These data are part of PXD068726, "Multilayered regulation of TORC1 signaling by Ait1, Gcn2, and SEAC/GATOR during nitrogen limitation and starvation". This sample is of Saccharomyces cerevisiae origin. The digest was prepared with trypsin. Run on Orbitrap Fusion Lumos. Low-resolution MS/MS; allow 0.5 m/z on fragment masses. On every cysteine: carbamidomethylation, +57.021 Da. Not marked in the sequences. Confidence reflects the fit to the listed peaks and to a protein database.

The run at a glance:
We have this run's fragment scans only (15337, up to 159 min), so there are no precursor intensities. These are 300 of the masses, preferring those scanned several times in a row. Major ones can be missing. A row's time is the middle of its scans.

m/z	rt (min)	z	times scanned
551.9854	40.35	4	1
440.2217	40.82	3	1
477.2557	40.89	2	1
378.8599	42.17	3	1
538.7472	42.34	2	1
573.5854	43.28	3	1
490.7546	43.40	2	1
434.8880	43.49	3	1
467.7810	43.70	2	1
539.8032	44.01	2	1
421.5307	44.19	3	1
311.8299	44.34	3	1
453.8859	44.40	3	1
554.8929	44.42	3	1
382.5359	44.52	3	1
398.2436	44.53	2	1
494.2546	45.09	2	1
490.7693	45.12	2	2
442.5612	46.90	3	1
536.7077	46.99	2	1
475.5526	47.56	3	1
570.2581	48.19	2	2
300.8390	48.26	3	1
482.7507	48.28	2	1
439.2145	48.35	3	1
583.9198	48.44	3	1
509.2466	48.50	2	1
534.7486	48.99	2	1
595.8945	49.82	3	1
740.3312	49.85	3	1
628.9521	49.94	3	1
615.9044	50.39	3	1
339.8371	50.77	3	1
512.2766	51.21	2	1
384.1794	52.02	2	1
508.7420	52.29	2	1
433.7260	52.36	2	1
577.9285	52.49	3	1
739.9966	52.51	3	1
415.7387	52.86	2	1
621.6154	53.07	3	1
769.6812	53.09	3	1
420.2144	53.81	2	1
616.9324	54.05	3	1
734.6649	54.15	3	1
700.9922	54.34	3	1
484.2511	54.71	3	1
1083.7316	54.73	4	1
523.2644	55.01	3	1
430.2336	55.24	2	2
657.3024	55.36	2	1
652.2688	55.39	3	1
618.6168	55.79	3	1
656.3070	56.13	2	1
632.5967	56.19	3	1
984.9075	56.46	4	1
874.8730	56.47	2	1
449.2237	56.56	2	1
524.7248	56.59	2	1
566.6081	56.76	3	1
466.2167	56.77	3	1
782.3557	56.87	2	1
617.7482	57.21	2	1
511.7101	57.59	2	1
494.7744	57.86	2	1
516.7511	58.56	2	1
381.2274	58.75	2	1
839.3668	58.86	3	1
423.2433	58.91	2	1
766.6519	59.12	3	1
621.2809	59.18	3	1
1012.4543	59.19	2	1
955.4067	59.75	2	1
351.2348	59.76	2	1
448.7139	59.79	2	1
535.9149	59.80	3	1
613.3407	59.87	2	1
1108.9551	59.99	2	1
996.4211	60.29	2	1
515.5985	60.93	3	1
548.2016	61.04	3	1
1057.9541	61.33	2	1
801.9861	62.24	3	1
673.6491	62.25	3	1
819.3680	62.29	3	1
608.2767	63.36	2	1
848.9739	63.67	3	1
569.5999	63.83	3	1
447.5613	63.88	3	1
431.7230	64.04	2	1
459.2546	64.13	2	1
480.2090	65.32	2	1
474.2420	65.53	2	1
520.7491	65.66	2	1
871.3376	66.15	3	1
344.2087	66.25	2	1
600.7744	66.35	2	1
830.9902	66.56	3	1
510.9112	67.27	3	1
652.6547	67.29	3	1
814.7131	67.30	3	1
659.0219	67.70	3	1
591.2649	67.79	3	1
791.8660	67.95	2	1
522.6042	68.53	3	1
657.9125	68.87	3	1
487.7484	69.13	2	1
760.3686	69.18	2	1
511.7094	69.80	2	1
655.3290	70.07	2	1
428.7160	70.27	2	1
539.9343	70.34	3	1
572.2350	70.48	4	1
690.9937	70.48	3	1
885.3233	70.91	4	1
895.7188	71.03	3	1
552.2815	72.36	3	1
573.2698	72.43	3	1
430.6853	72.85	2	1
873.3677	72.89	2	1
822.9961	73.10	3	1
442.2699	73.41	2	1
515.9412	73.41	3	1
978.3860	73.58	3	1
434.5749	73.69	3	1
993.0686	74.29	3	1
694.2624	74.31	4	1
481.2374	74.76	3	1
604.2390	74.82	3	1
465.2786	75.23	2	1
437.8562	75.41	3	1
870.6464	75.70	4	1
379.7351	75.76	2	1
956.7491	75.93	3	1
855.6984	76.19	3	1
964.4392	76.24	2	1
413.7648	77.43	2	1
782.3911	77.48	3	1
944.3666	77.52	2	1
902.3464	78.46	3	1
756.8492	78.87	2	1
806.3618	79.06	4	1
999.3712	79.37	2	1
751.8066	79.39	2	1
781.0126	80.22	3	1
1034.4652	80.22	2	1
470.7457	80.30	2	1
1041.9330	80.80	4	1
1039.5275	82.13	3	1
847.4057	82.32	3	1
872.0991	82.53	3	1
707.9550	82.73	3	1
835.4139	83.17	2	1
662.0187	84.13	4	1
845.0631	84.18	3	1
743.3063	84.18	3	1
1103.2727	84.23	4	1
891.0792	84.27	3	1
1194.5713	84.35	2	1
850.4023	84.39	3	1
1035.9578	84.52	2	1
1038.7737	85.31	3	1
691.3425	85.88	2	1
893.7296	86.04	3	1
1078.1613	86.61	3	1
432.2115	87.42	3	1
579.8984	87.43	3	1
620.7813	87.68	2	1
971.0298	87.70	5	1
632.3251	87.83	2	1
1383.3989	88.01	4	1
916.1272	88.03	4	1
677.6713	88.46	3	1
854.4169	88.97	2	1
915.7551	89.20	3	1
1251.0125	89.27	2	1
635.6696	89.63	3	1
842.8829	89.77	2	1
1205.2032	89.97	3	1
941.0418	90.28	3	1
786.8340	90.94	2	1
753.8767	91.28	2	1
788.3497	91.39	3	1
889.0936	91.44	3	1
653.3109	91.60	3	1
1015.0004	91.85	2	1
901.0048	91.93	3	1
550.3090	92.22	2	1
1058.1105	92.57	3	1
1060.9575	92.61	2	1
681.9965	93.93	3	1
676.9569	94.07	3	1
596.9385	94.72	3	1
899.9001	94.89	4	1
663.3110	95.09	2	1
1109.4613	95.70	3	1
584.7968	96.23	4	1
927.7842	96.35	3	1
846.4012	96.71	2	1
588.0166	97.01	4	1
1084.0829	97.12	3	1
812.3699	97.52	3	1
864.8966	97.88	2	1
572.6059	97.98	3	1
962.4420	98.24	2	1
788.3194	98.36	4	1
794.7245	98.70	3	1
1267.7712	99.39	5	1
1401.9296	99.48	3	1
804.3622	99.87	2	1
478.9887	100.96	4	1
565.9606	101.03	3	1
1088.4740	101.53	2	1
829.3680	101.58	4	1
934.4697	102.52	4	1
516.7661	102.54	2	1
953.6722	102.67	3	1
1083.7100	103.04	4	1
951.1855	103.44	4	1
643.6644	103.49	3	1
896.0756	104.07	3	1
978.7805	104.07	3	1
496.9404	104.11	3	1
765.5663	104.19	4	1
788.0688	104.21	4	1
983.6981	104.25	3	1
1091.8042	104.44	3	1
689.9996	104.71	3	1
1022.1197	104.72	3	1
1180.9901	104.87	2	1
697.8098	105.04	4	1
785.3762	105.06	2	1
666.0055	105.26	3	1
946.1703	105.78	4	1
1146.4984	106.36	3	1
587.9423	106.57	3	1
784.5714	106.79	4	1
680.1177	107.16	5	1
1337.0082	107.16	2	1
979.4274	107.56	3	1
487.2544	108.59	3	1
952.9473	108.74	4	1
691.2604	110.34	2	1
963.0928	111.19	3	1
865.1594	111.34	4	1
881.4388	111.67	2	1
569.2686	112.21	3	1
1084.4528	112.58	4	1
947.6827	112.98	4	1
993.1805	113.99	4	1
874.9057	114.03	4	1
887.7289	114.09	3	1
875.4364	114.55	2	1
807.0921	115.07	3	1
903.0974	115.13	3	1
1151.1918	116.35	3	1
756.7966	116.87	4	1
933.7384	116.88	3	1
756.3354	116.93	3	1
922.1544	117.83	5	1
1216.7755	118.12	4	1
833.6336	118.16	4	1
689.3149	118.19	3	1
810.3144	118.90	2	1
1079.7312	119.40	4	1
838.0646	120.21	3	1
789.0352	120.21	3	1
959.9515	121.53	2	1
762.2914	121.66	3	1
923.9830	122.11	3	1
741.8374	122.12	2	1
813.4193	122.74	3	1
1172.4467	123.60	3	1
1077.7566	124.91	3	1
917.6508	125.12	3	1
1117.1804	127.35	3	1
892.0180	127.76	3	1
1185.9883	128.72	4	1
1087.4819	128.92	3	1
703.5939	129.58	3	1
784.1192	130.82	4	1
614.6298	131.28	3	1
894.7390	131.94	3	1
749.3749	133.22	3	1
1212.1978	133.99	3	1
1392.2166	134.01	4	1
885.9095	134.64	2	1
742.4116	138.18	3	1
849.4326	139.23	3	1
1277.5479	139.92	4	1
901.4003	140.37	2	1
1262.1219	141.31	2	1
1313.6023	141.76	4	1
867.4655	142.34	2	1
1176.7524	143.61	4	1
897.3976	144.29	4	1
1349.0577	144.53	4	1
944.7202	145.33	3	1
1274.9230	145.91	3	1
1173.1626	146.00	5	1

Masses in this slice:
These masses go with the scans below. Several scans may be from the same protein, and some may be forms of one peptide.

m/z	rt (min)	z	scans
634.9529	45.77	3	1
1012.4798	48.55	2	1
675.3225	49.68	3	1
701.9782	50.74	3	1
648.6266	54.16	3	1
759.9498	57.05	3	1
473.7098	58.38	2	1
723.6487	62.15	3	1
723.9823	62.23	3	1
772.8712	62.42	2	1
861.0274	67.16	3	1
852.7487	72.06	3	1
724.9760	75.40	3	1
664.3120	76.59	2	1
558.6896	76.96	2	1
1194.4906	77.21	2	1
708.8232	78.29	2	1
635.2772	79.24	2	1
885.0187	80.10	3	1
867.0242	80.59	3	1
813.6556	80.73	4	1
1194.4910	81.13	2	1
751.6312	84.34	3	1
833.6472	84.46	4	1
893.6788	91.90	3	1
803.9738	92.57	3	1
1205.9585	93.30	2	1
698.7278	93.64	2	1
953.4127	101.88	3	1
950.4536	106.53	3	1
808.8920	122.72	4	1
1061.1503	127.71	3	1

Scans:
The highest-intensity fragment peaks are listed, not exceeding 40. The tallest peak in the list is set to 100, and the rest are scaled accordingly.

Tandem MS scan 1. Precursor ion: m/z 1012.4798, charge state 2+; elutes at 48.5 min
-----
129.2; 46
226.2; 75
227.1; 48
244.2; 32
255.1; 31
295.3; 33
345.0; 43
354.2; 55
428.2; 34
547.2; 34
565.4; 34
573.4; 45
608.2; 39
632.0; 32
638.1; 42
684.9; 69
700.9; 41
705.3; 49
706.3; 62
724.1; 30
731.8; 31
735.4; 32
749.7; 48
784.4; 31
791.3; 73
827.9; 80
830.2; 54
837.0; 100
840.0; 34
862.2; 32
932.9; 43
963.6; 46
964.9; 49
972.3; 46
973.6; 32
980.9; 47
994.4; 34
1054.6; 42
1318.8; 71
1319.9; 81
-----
Candidate: ANS(ph)PKKPSDGTGVSASDTPK, high, 90%
Assignments: 244.2 (y2 +PK), 345.0 (y3 +T), 547.2 (y5 +SD), 1318.8 (y14), 724.1 (y15²⁺ +K), 706.3 (b6), 129.2 (y1-H2O), 255.1 (b3-H3PO4), 608.2 (b6-H3PO4), 705.3 (y7 or b7-H3PO4), 963.6 (parent-H3PO4²⁺)

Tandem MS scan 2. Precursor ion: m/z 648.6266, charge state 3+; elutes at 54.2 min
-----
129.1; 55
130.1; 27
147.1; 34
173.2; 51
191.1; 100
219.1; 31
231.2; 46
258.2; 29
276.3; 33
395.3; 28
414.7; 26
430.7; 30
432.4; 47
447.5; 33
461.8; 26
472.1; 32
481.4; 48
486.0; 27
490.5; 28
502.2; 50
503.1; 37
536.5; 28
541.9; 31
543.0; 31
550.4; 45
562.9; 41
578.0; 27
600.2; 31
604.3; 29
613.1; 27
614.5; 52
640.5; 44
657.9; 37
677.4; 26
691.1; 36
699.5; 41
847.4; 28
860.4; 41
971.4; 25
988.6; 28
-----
Candidate: EATETSS(ph)AVQTKEPEEK, low, 60% or EATETS(ph)SAVQTKEPEEK, very low, 20% or EAT(ph)ETSSAVQTKEPEEK, very low, 10%
These differ only in where the modification sits.
Assignments for the first candidate: 147.1 (y1 +K), 276.3 (y2 +E), 502.2 (y4 +PE), 860.4 (y7 +TKE), 430.7 (y7²⁺), 988.6 (y8 +Q), 129.1 (y1-H2O), 258.2 (y2-H2O), 971.4 (y8-NH3), 486.0 (y8-H2O²⁺), 614.5 (y11-H3PO4²⁺), 173.2 (a2)

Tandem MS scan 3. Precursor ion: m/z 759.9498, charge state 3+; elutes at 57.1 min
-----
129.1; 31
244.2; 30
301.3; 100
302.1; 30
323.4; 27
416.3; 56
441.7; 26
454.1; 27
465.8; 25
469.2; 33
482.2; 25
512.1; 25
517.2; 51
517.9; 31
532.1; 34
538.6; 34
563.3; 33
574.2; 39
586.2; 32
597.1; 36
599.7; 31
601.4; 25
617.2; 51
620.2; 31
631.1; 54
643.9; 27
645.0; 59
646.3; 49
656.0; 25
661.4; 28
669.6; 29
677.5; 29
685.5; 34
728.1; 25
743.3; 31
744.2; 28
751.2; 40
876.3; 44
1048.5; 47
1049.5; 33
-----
Candidate: SRGS(ph)FGASNNGDGDDDDDDGPK, low, 45% or S(ph)RGSFGASNNGDGDDDDDDGPK, low, 40%
These differ only in where the modification sits.
Assignments for the first candidate: 416.3 (y4), 646.3 (y6 +DD), 876.3 (y8 +DD), 1048.5 (y10 +GD), 743.3 (b7), 129.1 (y1-H2O), 323.4 (b7-H3PO4²⁺), 244.2 (y2 or b2), 301.3 (y3 or b3), 1049.5 (y10 isotope)

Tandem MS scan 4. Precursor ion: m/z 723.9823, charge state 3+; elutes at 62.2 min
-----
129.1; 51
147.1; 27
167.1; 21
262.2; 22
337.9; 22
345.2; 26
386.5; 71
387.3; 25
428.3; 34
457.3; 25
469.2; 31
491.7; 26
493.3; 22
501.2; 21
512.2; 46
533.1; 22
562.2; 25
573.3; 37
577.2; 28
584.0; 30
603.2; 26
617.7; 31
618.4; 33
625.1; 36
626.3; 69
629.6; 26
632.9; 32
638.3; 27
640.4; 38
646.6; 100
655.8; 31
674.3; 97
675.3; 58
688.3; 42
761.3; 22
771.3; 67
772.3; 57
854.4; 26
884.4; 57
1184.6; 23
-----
Candidate: TRDSITSSS(ph)TTT(ph)PPSSQQK via the M+1 peak, very low, 15% or TRDSITSSST(ph)TT(ph)PPSSQQK via the M+1 peak, very low, 15% or TRDSITSS(ph)STTT(ph)PPSSQQK via the M+1 peak, very low, 15% or TRDSITSSSTT(ph)T(ph)PPSSQQK via the M+1 peak, very low, 10%
These differ only in where the modification sits.
Assignments for the first candidate: 147.1 (y1 +K), 577.2 (y5), 771.3 (y7 +PP), 386.5 (y7²⁺), 573.3 (b5), 761.3 (b7 +TS), 854.4 (y8-H3PO4), 655.8 (y12-H3PO4²⁺), 345.2 (a3), 337.9 (b6²⁺ or y6²⁺), 674.3 (y6 or b6)

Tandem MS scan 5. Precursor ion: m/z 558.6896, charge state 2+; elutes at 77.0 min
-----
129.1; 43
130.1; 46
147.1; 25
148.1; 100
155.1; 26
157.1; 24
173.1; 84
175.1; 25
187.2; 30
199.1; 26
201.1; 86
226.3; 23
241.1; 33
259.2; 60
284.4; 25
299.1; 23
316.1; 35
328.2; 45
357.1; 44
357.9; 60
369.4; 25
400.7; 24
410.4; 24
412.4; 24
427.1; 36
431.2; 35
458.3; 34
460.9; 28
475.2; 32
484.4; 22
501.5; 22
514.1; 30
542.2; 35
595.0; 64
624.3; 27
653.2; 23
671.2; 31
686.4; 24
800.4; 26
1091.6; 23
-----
Candidate: AEDDIS(ph)EEE, high, 90%
Assignments: 148.1 (y1 +E), 686.4 (y5), 201.1 (b2 +AE), 316.1 (b3 +D), 431.2 (b4 +D), 475.2 (y4-H3PO4), 173.1 (a2)

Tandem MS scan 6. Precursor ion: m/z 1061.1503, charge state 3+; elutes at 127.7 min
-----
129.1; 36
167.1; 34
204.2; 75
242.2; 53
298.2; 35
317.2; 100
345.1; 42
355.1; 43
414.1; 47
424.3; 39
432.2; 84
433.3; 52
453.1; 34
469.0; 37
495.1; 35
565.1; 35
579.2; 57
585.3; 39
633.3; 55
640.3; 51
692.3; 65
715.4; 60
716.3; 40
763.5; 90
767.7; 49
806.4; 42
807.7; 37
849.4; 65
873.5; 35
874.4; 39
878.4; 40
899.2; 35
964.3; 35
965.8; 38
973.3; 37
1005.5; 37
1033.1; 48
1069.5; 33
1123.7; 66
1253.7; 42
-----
Candidate: SDNGGGNLSNSNNNNGGMPSGLSASDAIFDLGK, high, 90%
Assignments: 204.2 (y2 +GK), 317.2 (y3 +L), 432.2 (y4 +D), 579.2 (y5 +F), 692.3 (y6 +I), 763.5 (y7 +A), 878.4 (y8 +D), 1123.7 (y11 +SAS), 1033.1 (y21²⁺), 715.4 (b8), 973.3 (b21²⁺), 129.1 (y1-H2O)

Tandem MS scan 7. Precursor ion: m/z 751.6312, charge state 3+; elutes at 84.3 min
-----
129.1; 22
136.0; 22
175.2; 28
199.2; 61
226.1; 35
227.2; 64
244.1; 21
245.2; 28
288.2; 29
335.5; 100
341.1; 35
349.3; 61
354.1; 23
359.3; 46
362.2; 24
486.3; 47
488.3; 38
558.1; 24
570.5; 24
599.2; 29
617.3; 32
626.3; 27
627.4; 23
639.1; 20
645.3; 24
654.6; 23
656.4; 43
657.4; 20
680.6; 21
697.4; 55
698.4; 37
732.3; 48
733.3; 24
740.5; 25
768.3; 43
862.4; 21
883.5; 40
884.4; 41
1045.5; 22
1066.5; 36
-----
Candidate: RSLEAS(ph)AADES(ph)DEDEEAIR, very high, 98%
Assignments: 175.2 (y1 +R), 288.2 (y2 +I), 359.3 (y3 +A), 488.3 (y4 +E), 617.3 (y5 +E), 732.3 (y6 +D), 884.4 (y15²⁺), 244.1 (b2 +RS), 486.3 (b4 +LE), 639.1 (b11²⁺), 883.5 (b15²⁺), 1045.5 (y9-H3PO4), 645.3 (y11-H3PO4²⁺), 226.1 (b2-H2O), 227.2 (b2-NH3), 626.3 (b6-H3PO4), 349.3 (b7-H3PO4²⁺), 129.1 (a1), 733.3 (y6 isotope)

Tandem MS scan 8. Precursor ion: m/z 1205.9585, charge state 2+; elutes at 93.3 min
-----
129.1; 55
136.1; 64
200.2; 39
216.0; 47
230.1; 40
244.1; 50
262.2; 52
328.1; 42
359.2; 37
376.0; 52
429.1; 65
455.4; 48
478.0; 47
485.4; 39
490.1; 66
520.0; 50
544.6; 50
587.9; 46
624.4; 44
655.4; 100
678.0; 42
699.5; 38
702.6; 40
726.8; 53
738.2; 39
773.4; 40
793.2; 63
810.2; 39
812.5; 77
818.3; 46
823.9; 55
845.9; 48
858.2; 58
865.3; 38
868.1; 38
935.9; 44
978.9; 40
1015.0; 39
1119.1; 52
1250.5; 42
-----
Candidate: LLS(ph)DDEYEDDNNNDSTNNDK via the M+1 peak, moderate, 80% or LLSDDEY(ph)EDDNNNDSTNNDK via the M+1 peak, very low, 5%
These differ only in where the modification sits.
Assignments for the first candidate: 262.2 (y2 +DK), 376.0 (y3 +N), 490.1 (y4 +N), 678.0 (y6 +ST), 793.2 (y7 +D), 1250.5 (y11), 655.4 (b6-H3PO4), 818.3 (b7-H3PO4), 136.1 (immonium Y)

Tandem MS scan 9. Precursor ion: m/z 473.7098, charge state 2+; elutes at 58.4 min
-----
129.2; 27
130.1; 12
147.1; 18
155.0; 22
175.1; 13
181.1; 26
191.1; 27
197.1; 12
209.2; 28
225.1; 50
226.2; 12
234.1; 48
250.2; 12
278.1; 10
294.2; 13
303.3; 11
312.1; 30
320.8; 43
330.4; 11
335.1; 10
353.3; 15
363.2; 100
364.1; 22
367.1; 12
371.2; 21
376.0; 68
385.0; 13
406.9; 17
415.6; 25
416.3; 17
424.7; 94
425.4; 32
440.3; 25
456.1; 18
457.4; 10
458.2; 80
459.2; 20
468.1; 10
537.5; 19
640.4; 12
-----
Candidate: (pyro)-QPS(ph)LSHSK, very high, 98%
Assignments: 147.1 (y1 +K), 234.1 (y2 +S), 371.2 (y3 +H), 458.2 (y4 +S), 209.2 (b2 +(pyro)-QP), 376.0 (b3 +S(ph)), 129.2 (y1-H2O), 640.4 (y6-H3PO4), 320.8 (y6-H3PO4²⁺), 191.1 (b2-H2O), 278.1 (b3-H3PO4), 181.1 (a2), 424.7 (parent-H3PO4²⁺), 459.2 (y4 isotope)

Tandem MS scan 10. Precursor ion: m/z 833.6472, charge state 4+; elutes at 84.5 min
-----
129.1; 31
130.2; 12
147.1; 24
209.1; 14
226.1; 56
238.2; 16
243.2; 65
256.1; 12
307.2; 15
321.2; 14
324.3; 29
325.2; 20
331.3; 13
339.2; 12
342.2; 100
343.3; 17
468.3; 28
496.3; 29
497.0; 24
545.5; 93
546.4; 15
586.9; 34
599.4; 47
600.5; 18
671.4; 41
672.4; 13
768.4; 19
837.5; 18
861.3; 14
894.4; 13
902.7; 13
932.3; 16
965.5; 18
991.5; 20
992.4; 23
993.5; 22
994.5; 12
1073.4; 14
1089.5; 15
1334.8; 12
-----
Candidate: NKVPQISTNQSHPS(ph)AVSTANTPGPS(ph)PNEALK, very low, 30% or NKVPQISTNQSHPSAVS(ph)TANTPGPS(ph)PNEALK, very low, 25% or NKVPQISTNQSHPSAVST(ph)ANTPGPS(ph)PNEALK, very low, 10% or NKVPQISTNQSHPSAVSTANT(ph)PGPS(ph)PNEALK, very low, 10%
These differ only in where the modification sits.
Assignments for the first candidate: 147.1 (y1 +K), 331.3 (y3 +AL), 671.4 (y6 +PNE), 468.3 (y8²⁺ +PS(ph)), 992.4 (y9 +G), 497.0 (y9²⁺), 1089.5 (y10 +P), 545.5 (y10²⁺), 243.2 (b2 +NK), 342.2 (b3 +V), 599.4 (b11²⁺), 1334.8 (b12 +H), 129.1 (y1-H2O), 837.5 (y8-H3PO4), 894.4 (y9-H3PO4), 991.5 (y10-H3PO4), 496.3 (y10-H3PO4²⁺), 226.1 (b2-NH3), 324.3 (b3-H2O), 586.9 (b17-H3PO4³⁺), 1073.4 (y30³⁺ or b21-H3PO4²⁺), 672.4 (y6 isotope)

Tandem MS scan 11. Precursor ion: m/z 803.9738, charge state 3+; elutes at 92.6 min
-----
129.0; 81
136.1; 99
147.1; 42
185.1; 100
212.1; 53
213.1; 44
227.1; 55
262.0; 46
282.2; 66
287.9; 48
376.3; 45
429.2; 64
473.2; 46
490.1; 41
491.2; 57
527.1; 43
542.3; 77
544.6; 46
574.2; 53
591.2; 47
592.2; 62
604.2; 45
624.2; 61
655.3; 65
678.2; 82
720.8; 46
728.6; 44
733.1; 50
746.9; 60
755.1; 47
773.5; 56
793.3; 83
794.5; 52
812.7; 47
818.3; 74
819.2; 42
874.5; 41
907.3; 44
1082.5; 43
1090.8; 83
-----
Candidate: LLS(ph)DDEYEDDNNNDSTNNDK, high, 90% or LLSDDEY(ph)EDDNNNDSTNNDK, very low, 5%
These differ only in where the modification sits.
Assignments for the first candidate: 147.1 (y1 +K), 262.0 (y2 +D), 376.3 (y3 +N), 490.1 (y4 +N), 591.2 (y5 +T), 678.2 (y6 +S), 793.3 (y7 +D), 907.3 (y8 +N), 227.1 (b2 +LL), 624.2 (b5 +S(ph)DD), 129.0 (y1-H2O), 655.3 (b6-H3PO4), 136.1 (immonium Y), 794.5 (y7 isotope)

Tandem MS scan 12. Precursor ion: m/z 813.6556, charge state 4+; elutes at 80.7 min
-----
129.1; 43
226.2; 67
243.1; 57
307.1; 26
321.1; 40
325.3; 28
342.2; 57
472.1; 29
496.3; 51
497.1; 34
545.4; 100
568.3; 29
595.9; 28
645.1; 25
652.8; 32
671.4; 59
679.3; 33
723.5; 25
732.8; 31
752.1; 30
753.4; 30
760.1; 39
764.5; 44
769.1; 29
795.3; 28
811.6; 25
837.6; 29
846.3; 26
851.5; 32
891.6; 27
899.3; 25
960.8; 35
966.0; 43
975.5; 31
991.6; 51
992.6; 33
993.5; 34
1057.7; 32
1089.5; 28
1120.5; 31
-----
Candidate: NKVPQISTNQSHPSAVSTANTPGPS(ph)PNEALK, high, 90%
Assignments: 671.4 (y6), 1089.5 (y10), 545.4 (y10²⁺), 595.9 (y11²⁺ +T), 652.8 (y12²⁺ +N), 243.1 (b2 +NK), 342.2 (b3 +V), 760.1 (b14²⁺), 129.1 (y1-H2O), 837.6 (y8-H3PO4), 991.6 (y10-H3PO4), 325.3 (b3-NH3), 795.3 (b15²⁺ or y23³⁺)

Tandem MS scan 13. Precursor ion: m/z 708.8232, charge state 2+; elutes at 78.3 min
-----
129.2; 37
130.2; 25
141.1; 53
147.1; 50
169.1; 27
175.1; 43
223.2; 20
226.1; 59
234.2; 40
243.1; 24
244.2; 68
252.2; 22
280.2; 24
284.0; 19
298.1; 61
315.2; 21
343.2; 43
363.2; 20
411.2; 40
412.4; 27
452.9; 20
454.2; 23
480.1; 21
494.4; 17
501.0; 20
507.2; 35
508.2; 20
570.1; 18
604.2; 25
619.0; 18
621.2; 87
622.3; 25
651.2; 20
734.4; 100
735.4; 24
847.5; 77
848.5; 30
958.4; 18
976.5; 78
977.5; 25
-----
Candidate: SSS(ph)VEIINGSESK, high, 85% or SS(ph)SVEIINGSESK, very low, 10%
These differ only in where the modification sits.
Assignments for the first candidate: 234.2 (y2 +SK), 363.2 (y3 +E), 507.2 (y5 +GS), 621.2 (y6 +N), 734.4 (y7 +I), 847.5 (y8 +I), 976.5 (y9 +E), 175.1 (b2 +SS), 570.1 (b5 +S(ph)VE), 129.2 (y1-H2O), 604.2 (y6-NH3), 958.4 (y9-H2O), 244.2 (b3-H3PO4), 343.2 (b4-H3PO4), 147.1 (y1 or a2), 622.3 (y6 isotope), 735.4 (y7 isotope), 848.5 (y8 isotope), 977.5 (y9 isotope)

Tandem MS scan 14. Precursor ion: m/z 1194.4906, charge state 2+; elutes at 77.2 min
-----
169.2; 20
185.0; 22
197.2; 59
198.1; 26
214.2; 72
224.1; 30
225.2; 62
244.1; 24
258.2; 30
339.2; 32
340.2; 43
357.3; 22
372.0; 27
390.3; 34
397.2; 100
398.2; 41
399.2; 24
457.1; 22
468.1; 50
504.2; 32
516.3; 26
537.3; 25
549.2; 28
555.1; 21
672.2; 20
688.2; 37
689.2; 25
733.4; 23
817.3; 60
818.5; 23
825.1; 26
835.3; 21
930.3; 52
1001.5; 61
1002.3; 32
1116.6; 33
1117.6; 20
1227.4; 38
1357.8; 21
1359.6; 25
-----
Candidate: QIDGASSPSSNEDALES(ph)DNNEK via the M+1 peak, moderate, 65% or QIDGASS(ph)PSSNEDALESDNNEK via the M+1 peak, very low, 10% or QIDGASSPS(ph)SNEDALESDNNEK via the M+1 peak, very low, 5%
These differ only in where the modification sits.
Assignments for the first candidate: 390.3 (y3 +NEK), 504.2 (y4 +N), 672.2 (y11²⁺), 357.3 (b3 +QID), 688.2 (y6-H3PO4), 817.3 (y7-H3PO4), 1001.5 (y9-H3PO4), 224.1 (b2-H2O), 225.2 (b2-NH3), 339.2 (b3-H2O), 340.2 (b3-NH3), 397.2 (b4-NH3), 468.1 (b5-NH3), 555.1 (b6-NH3), 214.2 (a2), 457.1 (a5), 930.3 (b10 or y8-H3PO4), 1359.6 (b14 or y12-H3PO4)

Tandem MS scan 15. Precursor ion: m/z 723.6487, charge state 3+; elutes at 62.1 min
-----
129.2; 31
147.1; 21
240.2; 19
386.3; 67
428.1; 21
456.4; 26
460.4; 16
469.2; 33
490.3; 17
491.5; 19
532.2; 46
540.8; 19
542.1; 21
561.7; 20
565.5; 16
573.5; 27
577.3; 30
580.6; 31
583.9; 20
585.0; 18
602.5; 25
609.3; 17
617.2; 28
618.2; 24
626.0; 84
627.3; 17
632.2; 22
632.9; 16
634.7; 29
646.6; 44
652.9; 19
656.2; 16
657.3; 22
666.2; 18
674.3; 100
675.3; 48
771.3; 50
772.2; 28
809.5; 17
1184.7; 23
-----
Candidate: T(ph)RDSITSSSTTT(ph)PPSSQQK, very low, 15% or TRDSITS(ph)SSTTT(ph)PPSSQQK, very low, 15% or TRDSIT(ph)SSSTTT(ph)PPSSQQK, very low, 10%
These differ only in where the modification sits.
Assignments for the first candidate: 147.1 (y1 +K), 490.3 (y4 +SQQ), 577.3 (y5 +S), 674.3 (y6 +P), 771.3 (y7 +P), 386.3 (y7²⁺), 609.3 (b11²⁺), 129.2 (y1-H2O), 240.2 (b2-H3PO4), 675.3 (y6 isotope), 772.2 (y7 isotope)

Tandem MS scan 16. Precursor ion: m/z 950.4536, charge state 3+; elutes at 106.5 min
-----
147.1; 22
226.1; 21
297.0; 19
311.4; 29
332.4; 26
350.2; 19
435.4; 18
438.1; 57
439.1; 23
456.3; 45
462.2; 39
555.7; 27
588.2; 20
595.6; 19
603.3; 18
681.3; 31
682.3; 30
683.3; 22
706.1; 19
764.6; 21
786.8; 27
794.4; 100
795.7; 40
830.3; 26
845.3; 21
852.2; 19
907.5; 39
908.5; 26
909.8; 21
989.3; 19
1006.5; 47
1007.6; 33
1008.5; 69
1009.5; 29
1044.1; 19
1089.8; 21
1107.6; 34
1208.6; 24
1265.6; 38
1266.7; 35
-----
Candidate: SGHSSPGAIIVSS(ph)PNLGTVNTSEDSLDK, high, 85% or SGHSSPGAIIVS(ph)SPNLGTVNTSEDSLDK, very low, 15%
These differ only in where the modification sits.
Assignments for the first candidate: 147.1 (y1 +K), 462.2 (y4 +SLD), 1008.5 (y9), 1107.6 (y10 +V), 1208.6 (y11 +T), 1265.6 (y12 +G), 795.7 (y15²⁺ +PNL), 456.3 (b5), 681.3 (b8 +PGA), 794.4 (b9 +I), 907.5 (b10 +I), 1006.5 (b11 +V), 908.5 (b10 isotope), 1007.6 (b11 isotope), 1009.5 (y9 isotope), 1266.7 (y12 isotope)

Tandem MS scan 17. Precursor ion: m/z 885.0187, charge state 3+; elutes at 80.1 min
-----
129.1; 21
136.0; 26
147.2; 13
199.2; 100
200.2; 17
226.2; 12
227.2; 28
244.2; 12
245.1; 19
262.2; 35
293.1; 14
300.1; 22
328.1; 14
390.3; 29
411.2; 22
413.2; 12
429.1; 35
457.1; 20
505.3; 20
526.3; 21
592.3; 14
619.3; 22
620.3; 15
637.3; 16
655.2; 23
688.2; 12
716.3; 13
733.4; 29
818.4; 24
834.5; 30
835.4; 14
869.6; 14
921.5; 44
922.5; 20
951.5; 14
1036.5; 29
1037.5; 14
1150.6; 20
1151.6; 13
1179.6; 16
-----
Against scan 11, this peptide measures about 243.13 Da heavier. Recurring here: scan 11's b2, y1 and y2. Moved by the same mass: scan 11's y3 to 619.3 (y5 here), y4 to 733.4 (y6 here), y5 to 834.5 (y7 here), y6 to 921.5 (y8 here), y7 to 1036.5 (y9 here).
Candidate: LLS(ph)DDEYEDDNNNDSTNNDKDK, high, 95%
Assignments: 147.2 (y1 +K), 262.2 (y2 +D), 390.3 (y3 +K), 505.3 (y4 +D), 619.3 (y5 +N), 733.4 (y6 +N), 834.5 (y7 +T), 921.5 (y8 +S), 1036.5 (y9 +D), 1150.6 (y10 +N), 869.6 (y15²⁺), 227.2 (b2 +LL), 129.1 (y1-H2O), 244.2 (y2-H2O), 245.1 (y2-NH3), 411.2 (b4-H3PO4), 526.3 (b5-H3PO4), 655.2 (b6-H3PO4), 818.4 (b7-H3PO4), 199.2 (a2), 136.0 (immonium Y), 835.4 (y7 isotope), 922.5 (y8 isotope), 1037.5 (y9 isotope), 1151.6 (y10 isotope)

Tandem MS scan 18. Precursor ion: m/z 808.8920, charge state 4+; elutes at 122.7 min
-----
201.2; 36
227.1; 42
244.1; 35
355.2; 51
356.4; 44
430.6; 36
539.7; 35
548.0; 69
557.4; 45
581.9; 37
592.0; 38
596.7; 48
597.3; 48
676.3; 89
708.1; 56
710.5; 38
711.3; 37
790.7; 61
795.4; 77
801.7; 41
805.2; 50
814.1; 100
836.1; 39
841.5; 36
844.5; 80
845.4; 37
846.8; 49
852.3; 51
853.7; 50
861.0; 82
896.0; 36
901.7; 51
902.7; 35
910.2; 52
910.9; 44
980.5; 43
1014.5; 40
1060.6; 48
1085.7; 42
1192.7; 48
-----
Candidate: RRFSS(ph)EHPDPVETSIPEQAAEIAEELSK, low, 45% or RRFS(ph)SEHPDPVETSIPEQAAEIAEELSK, low, 40%
These differ only in where the modification sits.
Assignments for the first candidate: 676.3 (y6), 1060.6 (y10), 708.1 (y13²⁺ +PEQ), 980.5 (b7), 1192.7 (b9 +PD), 853.7 (b14²⁺), 910.2 (b15²⁺ +I), 548.0 (b9-H3PO4²⁺), 710.5 (b12-H3PO4²⁺), 861.0 (b15-H3PO4²⁺), 596.7 (b9²⁺ or b10-H3PO4²⁺)

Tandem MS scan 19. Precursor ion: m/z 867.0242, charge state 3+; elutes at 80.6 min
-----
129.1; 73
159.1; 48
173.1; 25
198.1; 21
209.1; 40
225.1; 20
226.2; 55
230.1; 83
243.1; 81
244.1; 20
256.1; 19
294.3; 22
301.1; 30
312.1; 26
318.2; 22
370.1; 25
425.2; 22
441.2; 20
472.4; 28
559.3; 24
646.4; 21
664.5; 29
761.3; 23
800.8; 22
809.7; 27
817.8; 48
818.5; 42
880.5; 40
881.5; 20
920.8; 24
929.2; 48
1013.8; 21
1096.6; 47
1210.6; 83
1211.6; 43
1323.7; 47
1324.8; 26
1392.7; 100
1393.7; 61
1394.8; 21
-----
Candidate: DGGASAWGNQDDGNRS(ph)AWNNQGNK, high, 90%
Assignments: 318.2 (y3 +GNK), 809.7 (y22³⁺), 173.1 (b2 +DG), 230.1 (b3 +G), 301.1 (b4 +A), 129.1 (y1-H2O), 243.1 (y2-H2O), 929.2 (y17-H3PO4²⁺), 646.4 (y17-H2O³⁺), 370.1 (b5-H2O), 441.2 (b6-H2O), 664.5 (y12-H3PO4²⁺ or b14-H2O²⁺), 159.1 (immonium W)

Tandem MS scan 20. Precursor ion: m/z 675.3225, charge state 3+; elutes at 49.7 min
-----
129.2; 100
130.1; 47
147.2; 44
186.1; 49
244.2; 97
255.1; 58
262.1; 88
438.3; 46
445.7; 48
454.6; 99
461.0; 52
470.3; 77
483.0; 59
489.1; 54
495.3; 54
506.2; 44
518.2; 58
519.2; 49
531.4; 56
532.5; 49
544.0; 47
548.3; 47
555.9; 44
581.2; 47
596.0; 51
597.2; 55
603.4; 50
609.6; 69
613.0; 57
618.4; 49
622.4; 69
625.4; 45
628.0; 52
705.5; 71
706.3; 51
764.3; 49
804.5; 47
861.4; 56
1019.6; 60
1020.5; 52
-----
Candidate: ANS(ph)PKKPSDGTGVSASDTPK, high, 90% or ANSPKKPS(ph)DGTGVSASDTPK, very low, 5%
These differ only in where the modification sits.
Assignments for the first candidate: 147.2 (y1 +K), 244.2 (y2 +P), 618.4 (y6), 705.5 (y7 +S), 804.5 (y8 +V), 861.4 (y9 +G), 1019.6 (y11 +GT), 186.1 (b2 +AN), 445.7 (b8²⁺), 129.2 (y1-H2O), 255.1 (b3-H3PO4), 483.0 (b10-H3PO4²⁺ or y15³⁺)

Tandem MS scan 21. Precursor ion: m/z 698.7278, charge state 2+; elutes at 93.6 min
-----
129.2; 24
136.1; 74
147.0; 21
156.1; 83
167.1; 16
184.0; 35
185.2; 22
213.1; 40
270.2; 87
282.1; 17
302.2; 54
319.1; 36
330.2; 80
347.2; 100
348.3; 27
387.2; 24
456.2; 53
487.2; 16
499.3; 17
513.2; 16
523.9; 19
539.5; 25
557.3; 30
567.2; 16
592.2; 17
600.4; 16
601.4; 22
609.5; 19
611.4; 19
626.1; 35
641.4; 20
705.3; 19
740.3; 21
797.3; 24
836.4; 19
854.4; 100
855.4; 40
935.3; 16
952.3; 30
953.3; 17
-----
Candidate: S(ph)NYGGNS(ph)TWGGH, high, 85% or S(ph)NYGGNST(ph)WGGH, very low, 15%
These differ only in where the modification sits.
Assignments for the first candidate: 156.1 (y1 +H), 213.1 (y2 +G), 270.2 (y3 +G), 456.2 (y4 +W), 557.3 (y5 +T), 952.3 (y9), 282.1 (b2 +S(ph)N), 740.3 (y7-H3PO4), 797.3 (y8-H3PO4), 854.4 (y9-H3PO4), 935.3 (y9-NH3), 184.0 (b2-H3PO4), 347.2 (b3-H3PO4), 136.1 (immonium Y), 855.4 (y9-H3PO4 isotope), 953.3 (y9 isotope)

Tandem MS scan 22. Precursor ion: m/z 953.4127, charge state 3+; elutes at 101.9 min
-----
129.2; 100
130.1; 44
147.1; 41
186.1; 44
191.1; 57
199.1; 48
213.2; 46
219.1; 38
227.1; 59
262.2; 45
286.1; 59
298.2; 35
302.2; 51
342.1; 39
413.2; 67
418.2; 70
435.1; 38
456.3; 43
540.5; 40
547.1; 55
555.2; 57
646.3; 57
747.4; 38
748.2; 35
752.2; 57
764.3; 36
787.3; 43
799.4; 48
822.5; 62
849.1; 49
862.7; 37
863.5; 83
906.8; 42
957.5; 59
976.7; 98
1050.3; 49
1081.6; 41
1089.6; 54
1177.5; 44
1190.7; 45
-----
Candidate: MSTDPEADGIVAS(ph)PDDEGKDLSEGVDK via the M+1 peak, very high, 98%
Assignments: 147.1 (y1 +K), 262.2 (y2 +D), 418.2 (y4 +GV), 547.1 (y5 +E), 747.4 (y7 +LS), 752.2 (y14²⁺), 219.1 (b2 +MS), 435.1 (b4 +TD), 129.2 (y1-H2O), 191.1 (a2)

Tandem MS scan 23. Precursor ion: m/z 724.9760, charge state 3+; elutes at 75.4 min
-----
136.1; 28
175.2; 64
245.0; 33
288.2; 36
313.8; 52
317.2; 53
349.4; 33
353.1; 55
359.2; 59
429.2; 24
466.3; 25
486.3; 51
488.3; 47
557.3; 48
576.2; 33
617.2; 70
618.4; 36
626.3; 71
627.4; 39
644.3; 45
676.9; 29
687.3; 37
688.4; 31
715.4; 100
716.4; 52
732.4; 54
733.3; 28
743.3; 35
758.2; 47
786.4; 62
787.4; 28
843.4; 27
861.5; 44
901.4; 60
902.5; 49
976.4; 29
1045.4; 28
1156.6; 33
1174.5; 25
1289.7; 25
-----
Against scan 7, the neutral mass is about 79.97 Da lighter. Recurring here: that scan's b4, y1, y2, y3, y4, y5 and y6.
Candidate: RSLEASAADES(ph)DEDEEAIR, very high, 99%
Assignments: 175.2 (y1 +R), 288.2 (y2 +I), 359.2 (y3 +A), 488.3 (y4 +E), 617.2 (y5 +E), 732.4 (y6 +D), 861.5 (y7 +E), 976.4 (y8 +D), 486.3 (b4), 557.3 (b5 +A), 644.3 (b6 +S), 715.4 (b7 +A), 786.4 (b8 +A), 901.4 (b9 +D), 1045.4 (y9-H3PO4), 1174.5 (y10-H3PO4), 626.3 (b6-H2O), 843.4 (b15²⁺ or y7-H2O), 618.4 (y5 isotope), 716.4 (b7 isotope), 733.3 (y6 isotope), 787.4 (b8 isotope)

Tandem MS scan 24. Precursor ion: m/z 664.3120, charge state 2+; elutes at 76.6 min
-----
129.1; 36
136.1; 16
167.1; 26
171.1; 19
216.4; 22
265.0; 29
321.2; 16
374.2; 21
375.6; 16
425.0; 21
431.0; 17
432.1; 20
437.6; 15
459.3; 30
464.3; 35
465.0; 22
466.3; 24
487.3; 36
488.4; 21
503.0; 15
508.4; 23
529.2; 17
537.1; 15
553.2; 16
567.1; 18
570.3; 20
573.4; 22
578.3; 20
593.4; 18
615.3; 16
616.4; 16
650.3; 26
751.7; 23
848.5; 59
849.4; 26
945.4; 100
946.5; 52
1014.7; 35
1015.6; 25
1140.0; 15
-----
Candidate: TNPS(ph)PTYIQAR, very high, 98%
Assignments: 374.2 (y3 +QAR), 487.3 (y4 +I), 650.3 (y5 +Y), 848.5 (y7 +PT), 425.0 (y7²⁺), 508.4 (y8²⁺ +S(ph)), 459.3 (y8-H3PO4²⁺), 1014.7 (y9-H3PO4), 615.3 (parent-H3PO4²⁺), 136.1 (immonium Y), 849.4 (y7 isotope)

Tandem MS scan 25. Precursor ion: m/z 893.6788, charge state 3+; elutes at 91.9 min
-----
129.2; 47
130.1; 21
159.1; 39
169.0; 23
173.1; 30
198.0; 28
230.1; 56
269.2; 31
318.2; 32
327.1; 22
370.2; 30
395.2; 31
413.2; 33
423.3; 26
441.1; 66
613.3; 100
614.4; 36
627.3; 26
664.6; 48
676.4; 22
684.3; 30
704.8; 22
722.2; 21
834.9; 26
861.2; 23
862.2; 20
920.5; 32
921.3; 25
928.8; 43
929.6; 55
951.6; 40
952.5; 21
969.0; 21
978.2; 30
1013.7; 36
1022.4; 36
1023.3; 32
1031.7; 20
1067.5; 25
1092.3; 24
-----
Compared with scan 19, this peptide measures about 79.96 Da heavier. The peaks in common include scan 19's b2, b3 and y3.
Candidate: DGGAS(ph)AWGNQDDGNRS(ph)AWNNQGNK, high, 90%
Assignments: 318.2 (y3 +GNK), 978.2 (y17²⁺), 173.1 (b2 +DG), 230.1 (b3 +G), 129.2 (y1-H2O), 722.2 (y13-H3PO4²⁺), 969.0 (y17-H2O²⁺), 370.2 (b5-H3PO4), 441.1 (b6-H3PO4), 627.3 (b7-H3PO4), 684.3 (b8-H3PO4), 664.6 (b14-H3PO4²⁺ or y12-H3PO4²⁺), 861.2 (parent-H3PO4³⁺), 159.1 (immonium W)

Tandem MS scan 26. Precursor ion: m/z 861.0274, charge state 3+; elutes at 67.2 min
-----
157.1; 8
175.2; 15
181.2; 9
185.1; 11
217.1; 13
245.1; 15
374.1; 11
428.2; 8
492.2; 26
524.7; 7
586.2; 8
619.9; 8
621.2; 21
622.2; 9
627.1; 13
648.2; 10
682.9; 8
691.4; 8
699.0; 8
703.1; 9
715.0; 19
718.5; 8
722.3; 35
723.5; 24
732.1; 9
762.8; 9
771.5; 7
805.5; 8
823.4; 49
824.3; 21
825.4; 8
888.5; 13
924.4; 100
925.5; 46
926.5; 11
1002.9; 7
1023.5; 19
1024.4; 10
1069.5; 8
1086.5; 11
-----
Candidate: DENTS(ph)DKDTVDSGNVTTTESTER, low, 40% or DENT(ph)SDKDTVDSGNVTTTESTER, very low, 30% or DENTSDKDT(ph)VDSGNVTTTESTER, very low, 15% or DENTSDKDTVDS(ph)GNVTTTESTER, very low, 10%
These differ only in where the modification sits.
Assignments for the first candidate: 175.2 (y1 +R), 492.2 (y4 +STE), 621.2 (y5 +E), 722.3 (y6 +T), 823.4 (y7 +T), 924.4 (y8 +T), 1023.5 (y9 +V), 699.0 (y13²⁺), 245.1 (b2 +DE), 627.1 (b5 +NTS(ph)), 1086.5 (b9), 157.1 (y1-H2O), 1069.5 (b9-NH3), 771.5 (b14-NH3²⁺), 217.1 (a2), 622.2 (y5 isotope), 824.3 (y7 isotope), 925.5 (y8 isotope), 1024.4 (y9 isotope)

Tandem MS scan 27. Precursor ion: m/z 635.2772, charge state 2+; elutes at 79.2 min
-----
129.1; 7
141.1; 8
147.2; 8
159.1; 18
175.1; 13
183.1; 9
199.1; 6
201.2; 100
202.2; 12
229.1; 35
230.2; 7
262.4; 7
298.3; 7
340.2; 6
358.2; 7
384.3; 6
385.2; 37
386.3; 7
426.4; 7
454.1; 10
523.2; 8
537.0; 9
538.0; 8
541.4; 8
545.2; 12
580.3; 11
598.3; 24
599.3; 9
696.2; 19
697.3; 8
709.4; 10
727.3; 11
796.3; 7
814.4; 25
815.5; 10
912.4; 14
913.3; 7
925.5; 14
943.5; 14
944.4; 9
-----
Candidate: DLESEGSS(ph)PIR, high, 90% or DLESEGS(ph)SPIR, very low, 5%
These differ only in where the modification sits.
Assignments for the first candidate: 175.1 (y1 +R), 385.2 (y3 +PI), 696.2 (y6 +GSS(ph)), 912.4 (y8 +SE), 229.1 (b2 +DL), 358.2 (b3 +E), 454.1 (y4-H3PO4), 541.4 (y5-H3PO4), 598.3 (y6-H3PO4), 727.3 (y7-H3PO4), 814.4 (y8-H3PO4), 943.5 (y9-H3PO4), 340.2 (b3-H2O), 201.2 (a2), 386.3 (y3 isotope), 599.3 (y6-H3PO4 isotope), 697.3 (y6 isotope), 815.5 (y8-H3PO4 isotope), 913.3 (y8 isotope), 944.4 (y9-H3PO4 isotope)

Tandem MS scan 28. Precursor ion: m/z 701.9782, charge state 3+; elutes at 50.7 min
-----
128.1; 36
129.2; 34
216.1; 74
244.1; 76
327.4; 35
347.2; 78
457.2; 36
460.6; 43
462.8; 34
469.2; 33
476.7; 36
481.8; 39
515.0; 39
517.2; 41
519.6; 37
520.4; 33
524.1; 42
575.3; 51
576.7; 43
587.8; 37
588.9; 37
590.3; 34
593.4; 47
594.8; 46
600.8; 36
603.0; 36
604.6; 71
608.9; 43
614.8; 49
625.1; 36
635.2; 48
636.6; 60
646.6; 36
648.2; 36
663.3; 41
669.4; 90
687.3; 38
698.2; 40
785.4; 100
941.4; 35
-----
Candidate: ANS(ph)PKKPSDGTGVSASDT(ph)PK, low, 40% or ANSPKKPSDGT(ph)GVSASDT(ph)PK, very low, 35% or ANSPKKPS(ph)DGTGVSASDT(ph)PK, very low, 5%
These differ only in where the modification sits.
Assignments for the first candidate: 244.1 (y2 +PK), 698.2 (y6), 785.4 (y7 +S), 941.4 (y9 +GV), 687.3 (y7-H3PO4), 669.4 (parent-H3PO4³⁺)

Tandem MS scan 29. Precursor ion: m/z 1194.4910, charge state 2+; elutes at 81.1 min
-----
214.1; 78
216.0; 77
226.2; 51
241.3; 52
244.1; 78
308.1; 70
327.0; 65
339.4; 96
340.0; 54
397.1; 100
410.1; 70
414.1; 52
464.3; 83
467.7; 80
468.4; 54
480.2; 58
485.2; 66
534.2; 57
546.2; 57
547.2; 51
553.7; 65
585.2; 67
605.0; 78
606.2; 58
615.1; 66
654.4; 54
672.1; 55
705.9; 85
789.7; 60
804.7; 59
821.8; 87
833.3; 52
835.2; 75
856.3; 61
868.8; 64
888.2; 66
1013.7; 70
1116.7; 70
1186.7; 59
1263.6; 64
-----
Candidate: QIDGASS(ph)PSSNEDALESDNNEK via the M+1 peak, very low, 30% or QIDGAS(ph)SPSSNEDALESDNNEK via the M+1 peak, very low, 15% or QIDGASSPS(ph)SNEDALESDNNEK via the M+1 peak, very low, 5%
These differ only in where the modification sits.
Assignments for the first candidate: 835.2 (y7), 1263.6 (y11), 414.1 (b4), 485.2 (b5 +A), 340.0 (b3-NH3), 397.1 (b4-NH3), 214.1 (a2)

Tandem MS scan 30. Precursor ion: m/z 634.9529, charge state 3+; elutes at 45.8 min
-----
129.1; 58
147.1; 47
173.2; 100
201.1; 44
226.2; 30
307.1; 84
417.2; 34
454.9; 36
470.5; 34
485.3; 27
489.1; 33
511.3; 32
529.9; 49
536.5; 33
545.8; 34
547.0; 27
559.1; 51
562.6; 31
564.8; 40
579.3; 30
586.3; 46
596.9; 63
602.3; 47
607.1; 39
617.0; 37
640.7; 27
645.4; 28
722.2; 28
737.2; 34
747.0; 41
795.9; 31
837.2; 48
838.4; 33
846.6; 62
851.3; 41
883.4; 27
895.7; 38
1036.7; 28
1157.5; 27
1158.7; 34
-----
Candidate: ISIGNKSS(ph)GKEDANDCK, low, 55% or ISIGNKS(ph)SGKEDANDCK, low, 45%
These differ only in where the modification sits.
Assignments for the first candidate: 147.1 (y1 +K), 307.1 (y2 +C), 607.1 (y5 +AND), 722.2 (y6 +D), 851.3 (y7 +E), 895.7 (y16²⁺), 201.1 (b2 +IS), 485.3 (b5 +IGN), 586.3 (b16³⁺), 129.1 (y1-H2O), 173.2 (a2)

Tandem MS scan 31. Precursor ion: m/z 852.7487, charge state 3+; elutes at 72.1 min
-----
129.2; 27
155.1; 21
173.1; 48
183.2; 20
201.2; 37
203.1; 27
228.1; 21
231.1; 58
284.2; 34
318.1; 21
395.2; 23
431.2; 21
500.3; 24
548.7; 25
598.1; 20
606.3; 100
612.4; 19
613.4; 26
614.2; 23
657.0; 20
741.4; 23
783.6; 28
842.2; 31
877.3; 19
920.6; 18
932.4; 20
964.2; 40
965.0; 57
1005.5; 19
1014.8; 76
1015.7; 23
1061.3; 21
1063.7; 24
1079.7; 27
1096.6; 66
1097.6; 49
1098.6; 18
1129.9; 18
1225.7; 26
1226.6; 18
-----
Candidate: EATETSSAVQTKEPEEKIS(ph)IGNK, very high, 99%
Assignments: 318.1 (y3 +GNK), 598.1 (y5 +S(ph)I), 201.2 (b2 +EA), 129.2 (y1-H2O), 741.4 (y7-H3PO4), 1096.6 (y10-H3PO4), 1225.7 (y11-H3PO4), 877.3 (y16-H3PO4²⁺), 920.6 (y17-H3PO4²⁺), 964.2 (y18-H3PO4²⁺), 1129.9 (y21-H3PO4²⁺), 183.2 (b2-H2O), 284.2 (b3-H2O), 173.1 (a2), 431.2 (y4 or b4), 500.3 (y5-H3PO4 or y9-H3PO4²⁺), 613.4 (y6-H3PO4 or y11-H3PO4²⁺), 1014.8 (b19-H3PO4²⁺ or y19-H3PO4²⁺), 1063.7 (b19²⁺ or y19²⁺), 1226.6 (y11-H3PO4 isotope)

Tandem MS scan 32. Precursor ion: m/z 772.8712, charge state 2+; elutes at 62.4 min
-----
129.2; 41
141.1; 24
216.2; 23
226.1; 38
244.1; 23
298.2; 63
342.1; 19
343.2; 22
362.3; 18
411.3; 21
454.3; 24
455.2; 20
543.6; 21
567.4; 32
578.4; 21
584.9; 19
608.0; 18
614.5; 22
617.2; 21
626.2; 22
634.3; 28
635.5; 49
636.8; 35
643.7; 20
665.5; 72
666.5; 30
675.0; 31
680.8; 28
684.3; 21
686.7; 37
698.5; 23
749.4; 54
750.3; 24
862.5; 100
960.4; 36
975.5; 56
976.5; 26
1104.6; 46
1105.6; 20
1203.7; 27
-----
Compared with scan 13, this peptide measures about 128.10 Da heavier. Shifted by that mass: scan 13's y2 to 362.3 (y3 here), y5 to 635.5 (y6 here), y6 to 749.4 (y7 here), y7 to 862.5 (y8 here), y8 to 975.5 (y9 here).
Candidate: SSS(ph)VEIINGSESKK, moderate, 70% or S(ph)SSVEIINGSESKK, very low, 20% or SS(ph)SVEIINGSESKK, very low, 5%
These differ only in where the modification sits.
Assignments for the first candidate: 362.3 (y3 +SKK), 578.4 (y5 +SE), 635.5 (y6 +G), 749.4 (y7 +N), 862.5 (y8 +I), 975.5 (y9 +I), 1104.6 (y10 +E), 1203.7 (y11 +V), 342.1 (b3 +SSS(ph)), 129.2 (y1-H2O), 636.8 (y12-H3PO4²⁺), 244.1 (b3-H3PO4), 343.2 (b4-H3PO4), 698.5 (b7-H3PO4), 750.3 (y7 isotope), 976.5 (y9 isotope), 1105.6 (y10 isotope)

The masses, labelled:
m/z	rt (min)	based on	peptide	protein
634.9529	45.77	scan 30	ISIGNKSS(ph)GKEDANDCK (site uncertain)	EIS1
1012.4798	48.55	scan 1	ANS(ph)PKKPSDGTGVSASDTPK	TAF4
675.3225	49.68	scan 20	ANS(ph)PKKPSDGTGVSASDTPK (site uncertain)	TAF4
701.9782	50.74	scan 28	ANS(ph)PKKPSDGTGVSASDT(ph)PK (only a guess)	TAF4, if the peptide is right
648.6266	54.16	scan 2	EATETSS(ph)AVQTKEPEEK (site uncertain)	EIS1
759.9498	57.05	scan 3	SRGS(ph)FGASNNGDGDDDDDDGPK (site uncertain)	XRS2
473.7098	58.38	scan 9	(pyro)-QPS(ph)LSHSK	STE50
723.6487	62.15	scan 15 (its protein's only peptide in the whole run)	T(ph)RDSITSSSTTT(ph)PPSSQQK (only a guess)	CTK3, if the peptide is right (rests on one peptide)
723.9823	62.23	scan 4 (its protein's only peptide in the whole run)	TRDSITSSS(ph)TTT(ph)PPSSQQK via the M+1 peak (only a guess)	CTK3, if the peptide is right (rests on one peptide)
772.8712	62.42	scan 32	SSS(ph)VEIINGSESKK (site uncertain)	STH1
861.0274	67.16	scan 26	DENTS(ph)DKDTVDSGNVTTTESTER (site uncertain)	SPT5
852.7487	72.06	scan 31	EATETSSAVQTKEPEEKIS(ph)IGNK	EIS1
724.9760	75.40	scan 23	RSLEASAADES(ph)DEDEEAIR	TOF1
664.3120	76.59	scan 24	TNPS(ph)PTYIQAR	DSF2
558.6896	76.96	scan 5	AEDDIS(ph)EEE	SUB1
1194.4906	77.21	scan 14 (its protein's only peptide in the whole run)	QIDGASSPSSNEDALES(ph)DNNEK via the M+1 peak (site uncertain)	TPO3 (rests on one peptide)
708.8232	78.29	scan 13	SSS(ph)VEIINGSESK (site uncertain)	STH1
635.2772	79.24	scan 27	DLESEGSS(ph)PIR (site uncertain)	DSF2
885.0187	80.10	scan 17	LLS(ph)DDEYEDDNNNDSTNNDKDK	SUB1
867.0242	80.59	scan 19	DGGASAWGNQDDGNRS(ph)AWNNQGNK	SPT5
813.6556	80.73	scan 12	NKVPQISTNQSHPSAVSTANTPGPS(ph)PNEALK	STE50
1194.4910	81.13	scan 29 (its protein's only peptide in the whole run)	QIDGASS(ph)PSSNEDALESDNNEK via the M+1 peak (only a guess)	TPO3, if the peptide is right (rests on one peptide)
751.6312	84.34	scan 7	RSLEAS(ph)AADES(ph)DEDEEAIR	TOF1
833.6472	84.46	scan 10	NKVPQISTNQSHPS(ph)AVSTANTPGPS(ph)PNEALK (only a guess)	STE50, if the peptide is right
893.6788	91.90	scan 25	DGGAS(ph)AWGNQDDGNRS(ph)AWNNQGNK	SPT5
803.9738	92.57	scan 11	LLS(ph)DDEYEDDNNNDSTNNDK (site uncertain)	SUB1
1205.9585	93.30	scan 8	LLS(ph)DDEYEDDNNNDSTNNDK via the M+1 peak (site uncertain)	SUB1
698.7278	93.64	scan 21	S(ph)NYGGNS(ph)TWGGH (site uncertain)	SPT5
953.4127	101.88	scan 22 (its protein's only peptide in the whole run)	MSTDPEADGIVAS(ph)PDDEGKDLSEGVDK via the M+1 peak	RUD3 (rests on one peptide)
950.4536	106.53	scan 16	SGHSSPGAIIVSS(ph)PNLGTVNTSEDSLDK (site uncertain)	XRS2
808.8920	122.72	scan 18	RRFSS(ph)EHPDPVETSIPEQAAEIAEELSK (site uncertain)	PRP43
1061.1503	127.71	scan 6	SDNGGGNLSNSNNNNGGMPSGLSASDAIFDLGK	SUB1

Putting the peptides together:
- Scans 2, 30 and 31: 3 peptides of Eisosome protein 1 (EIS1, Q05050). These scans cover residues 757-790 of its 843 residues.
- Scans 3 and 16: 2 peptides of DNA repair protein XRS2 (XRS2, P33301). These scans cover residues 433-460 and 825-846 of its 854 residues.
- Scans 5, 6, 8, 11 and 17: 4 peptides of RNA polymerase II transcriptional coactivator SUB1 (SUB1, P54000). These scans cover residues 13-45, 117-138 and 284-292 of its 292 residues.
- Scans 9 and 12: 2 peptides of Protein STE50 (STE50, P25344). These scans cover residues 209-216 and 224-254 of its 346 residues. Scan 10 may belong here too.
- Scans 13 and 32: 2 peptides of Nuclear protein STH1/NPS1 (STH1, P32597). These scans cover residues 1186-1199 of its 1359 residues.
- Scans 19, 21, 25 and 26: 3 peptides of Transcription elongation factor SPT5 (SPT5, P27692). These scans cover residues 32-54 and 1028-1063 of its 1063 residues.
- Scans 24 and 27: 2 peptides of Protein DSF2 (DSF2, P38213). These scans cover residues 119-129 and 388-398 of its 736 residues.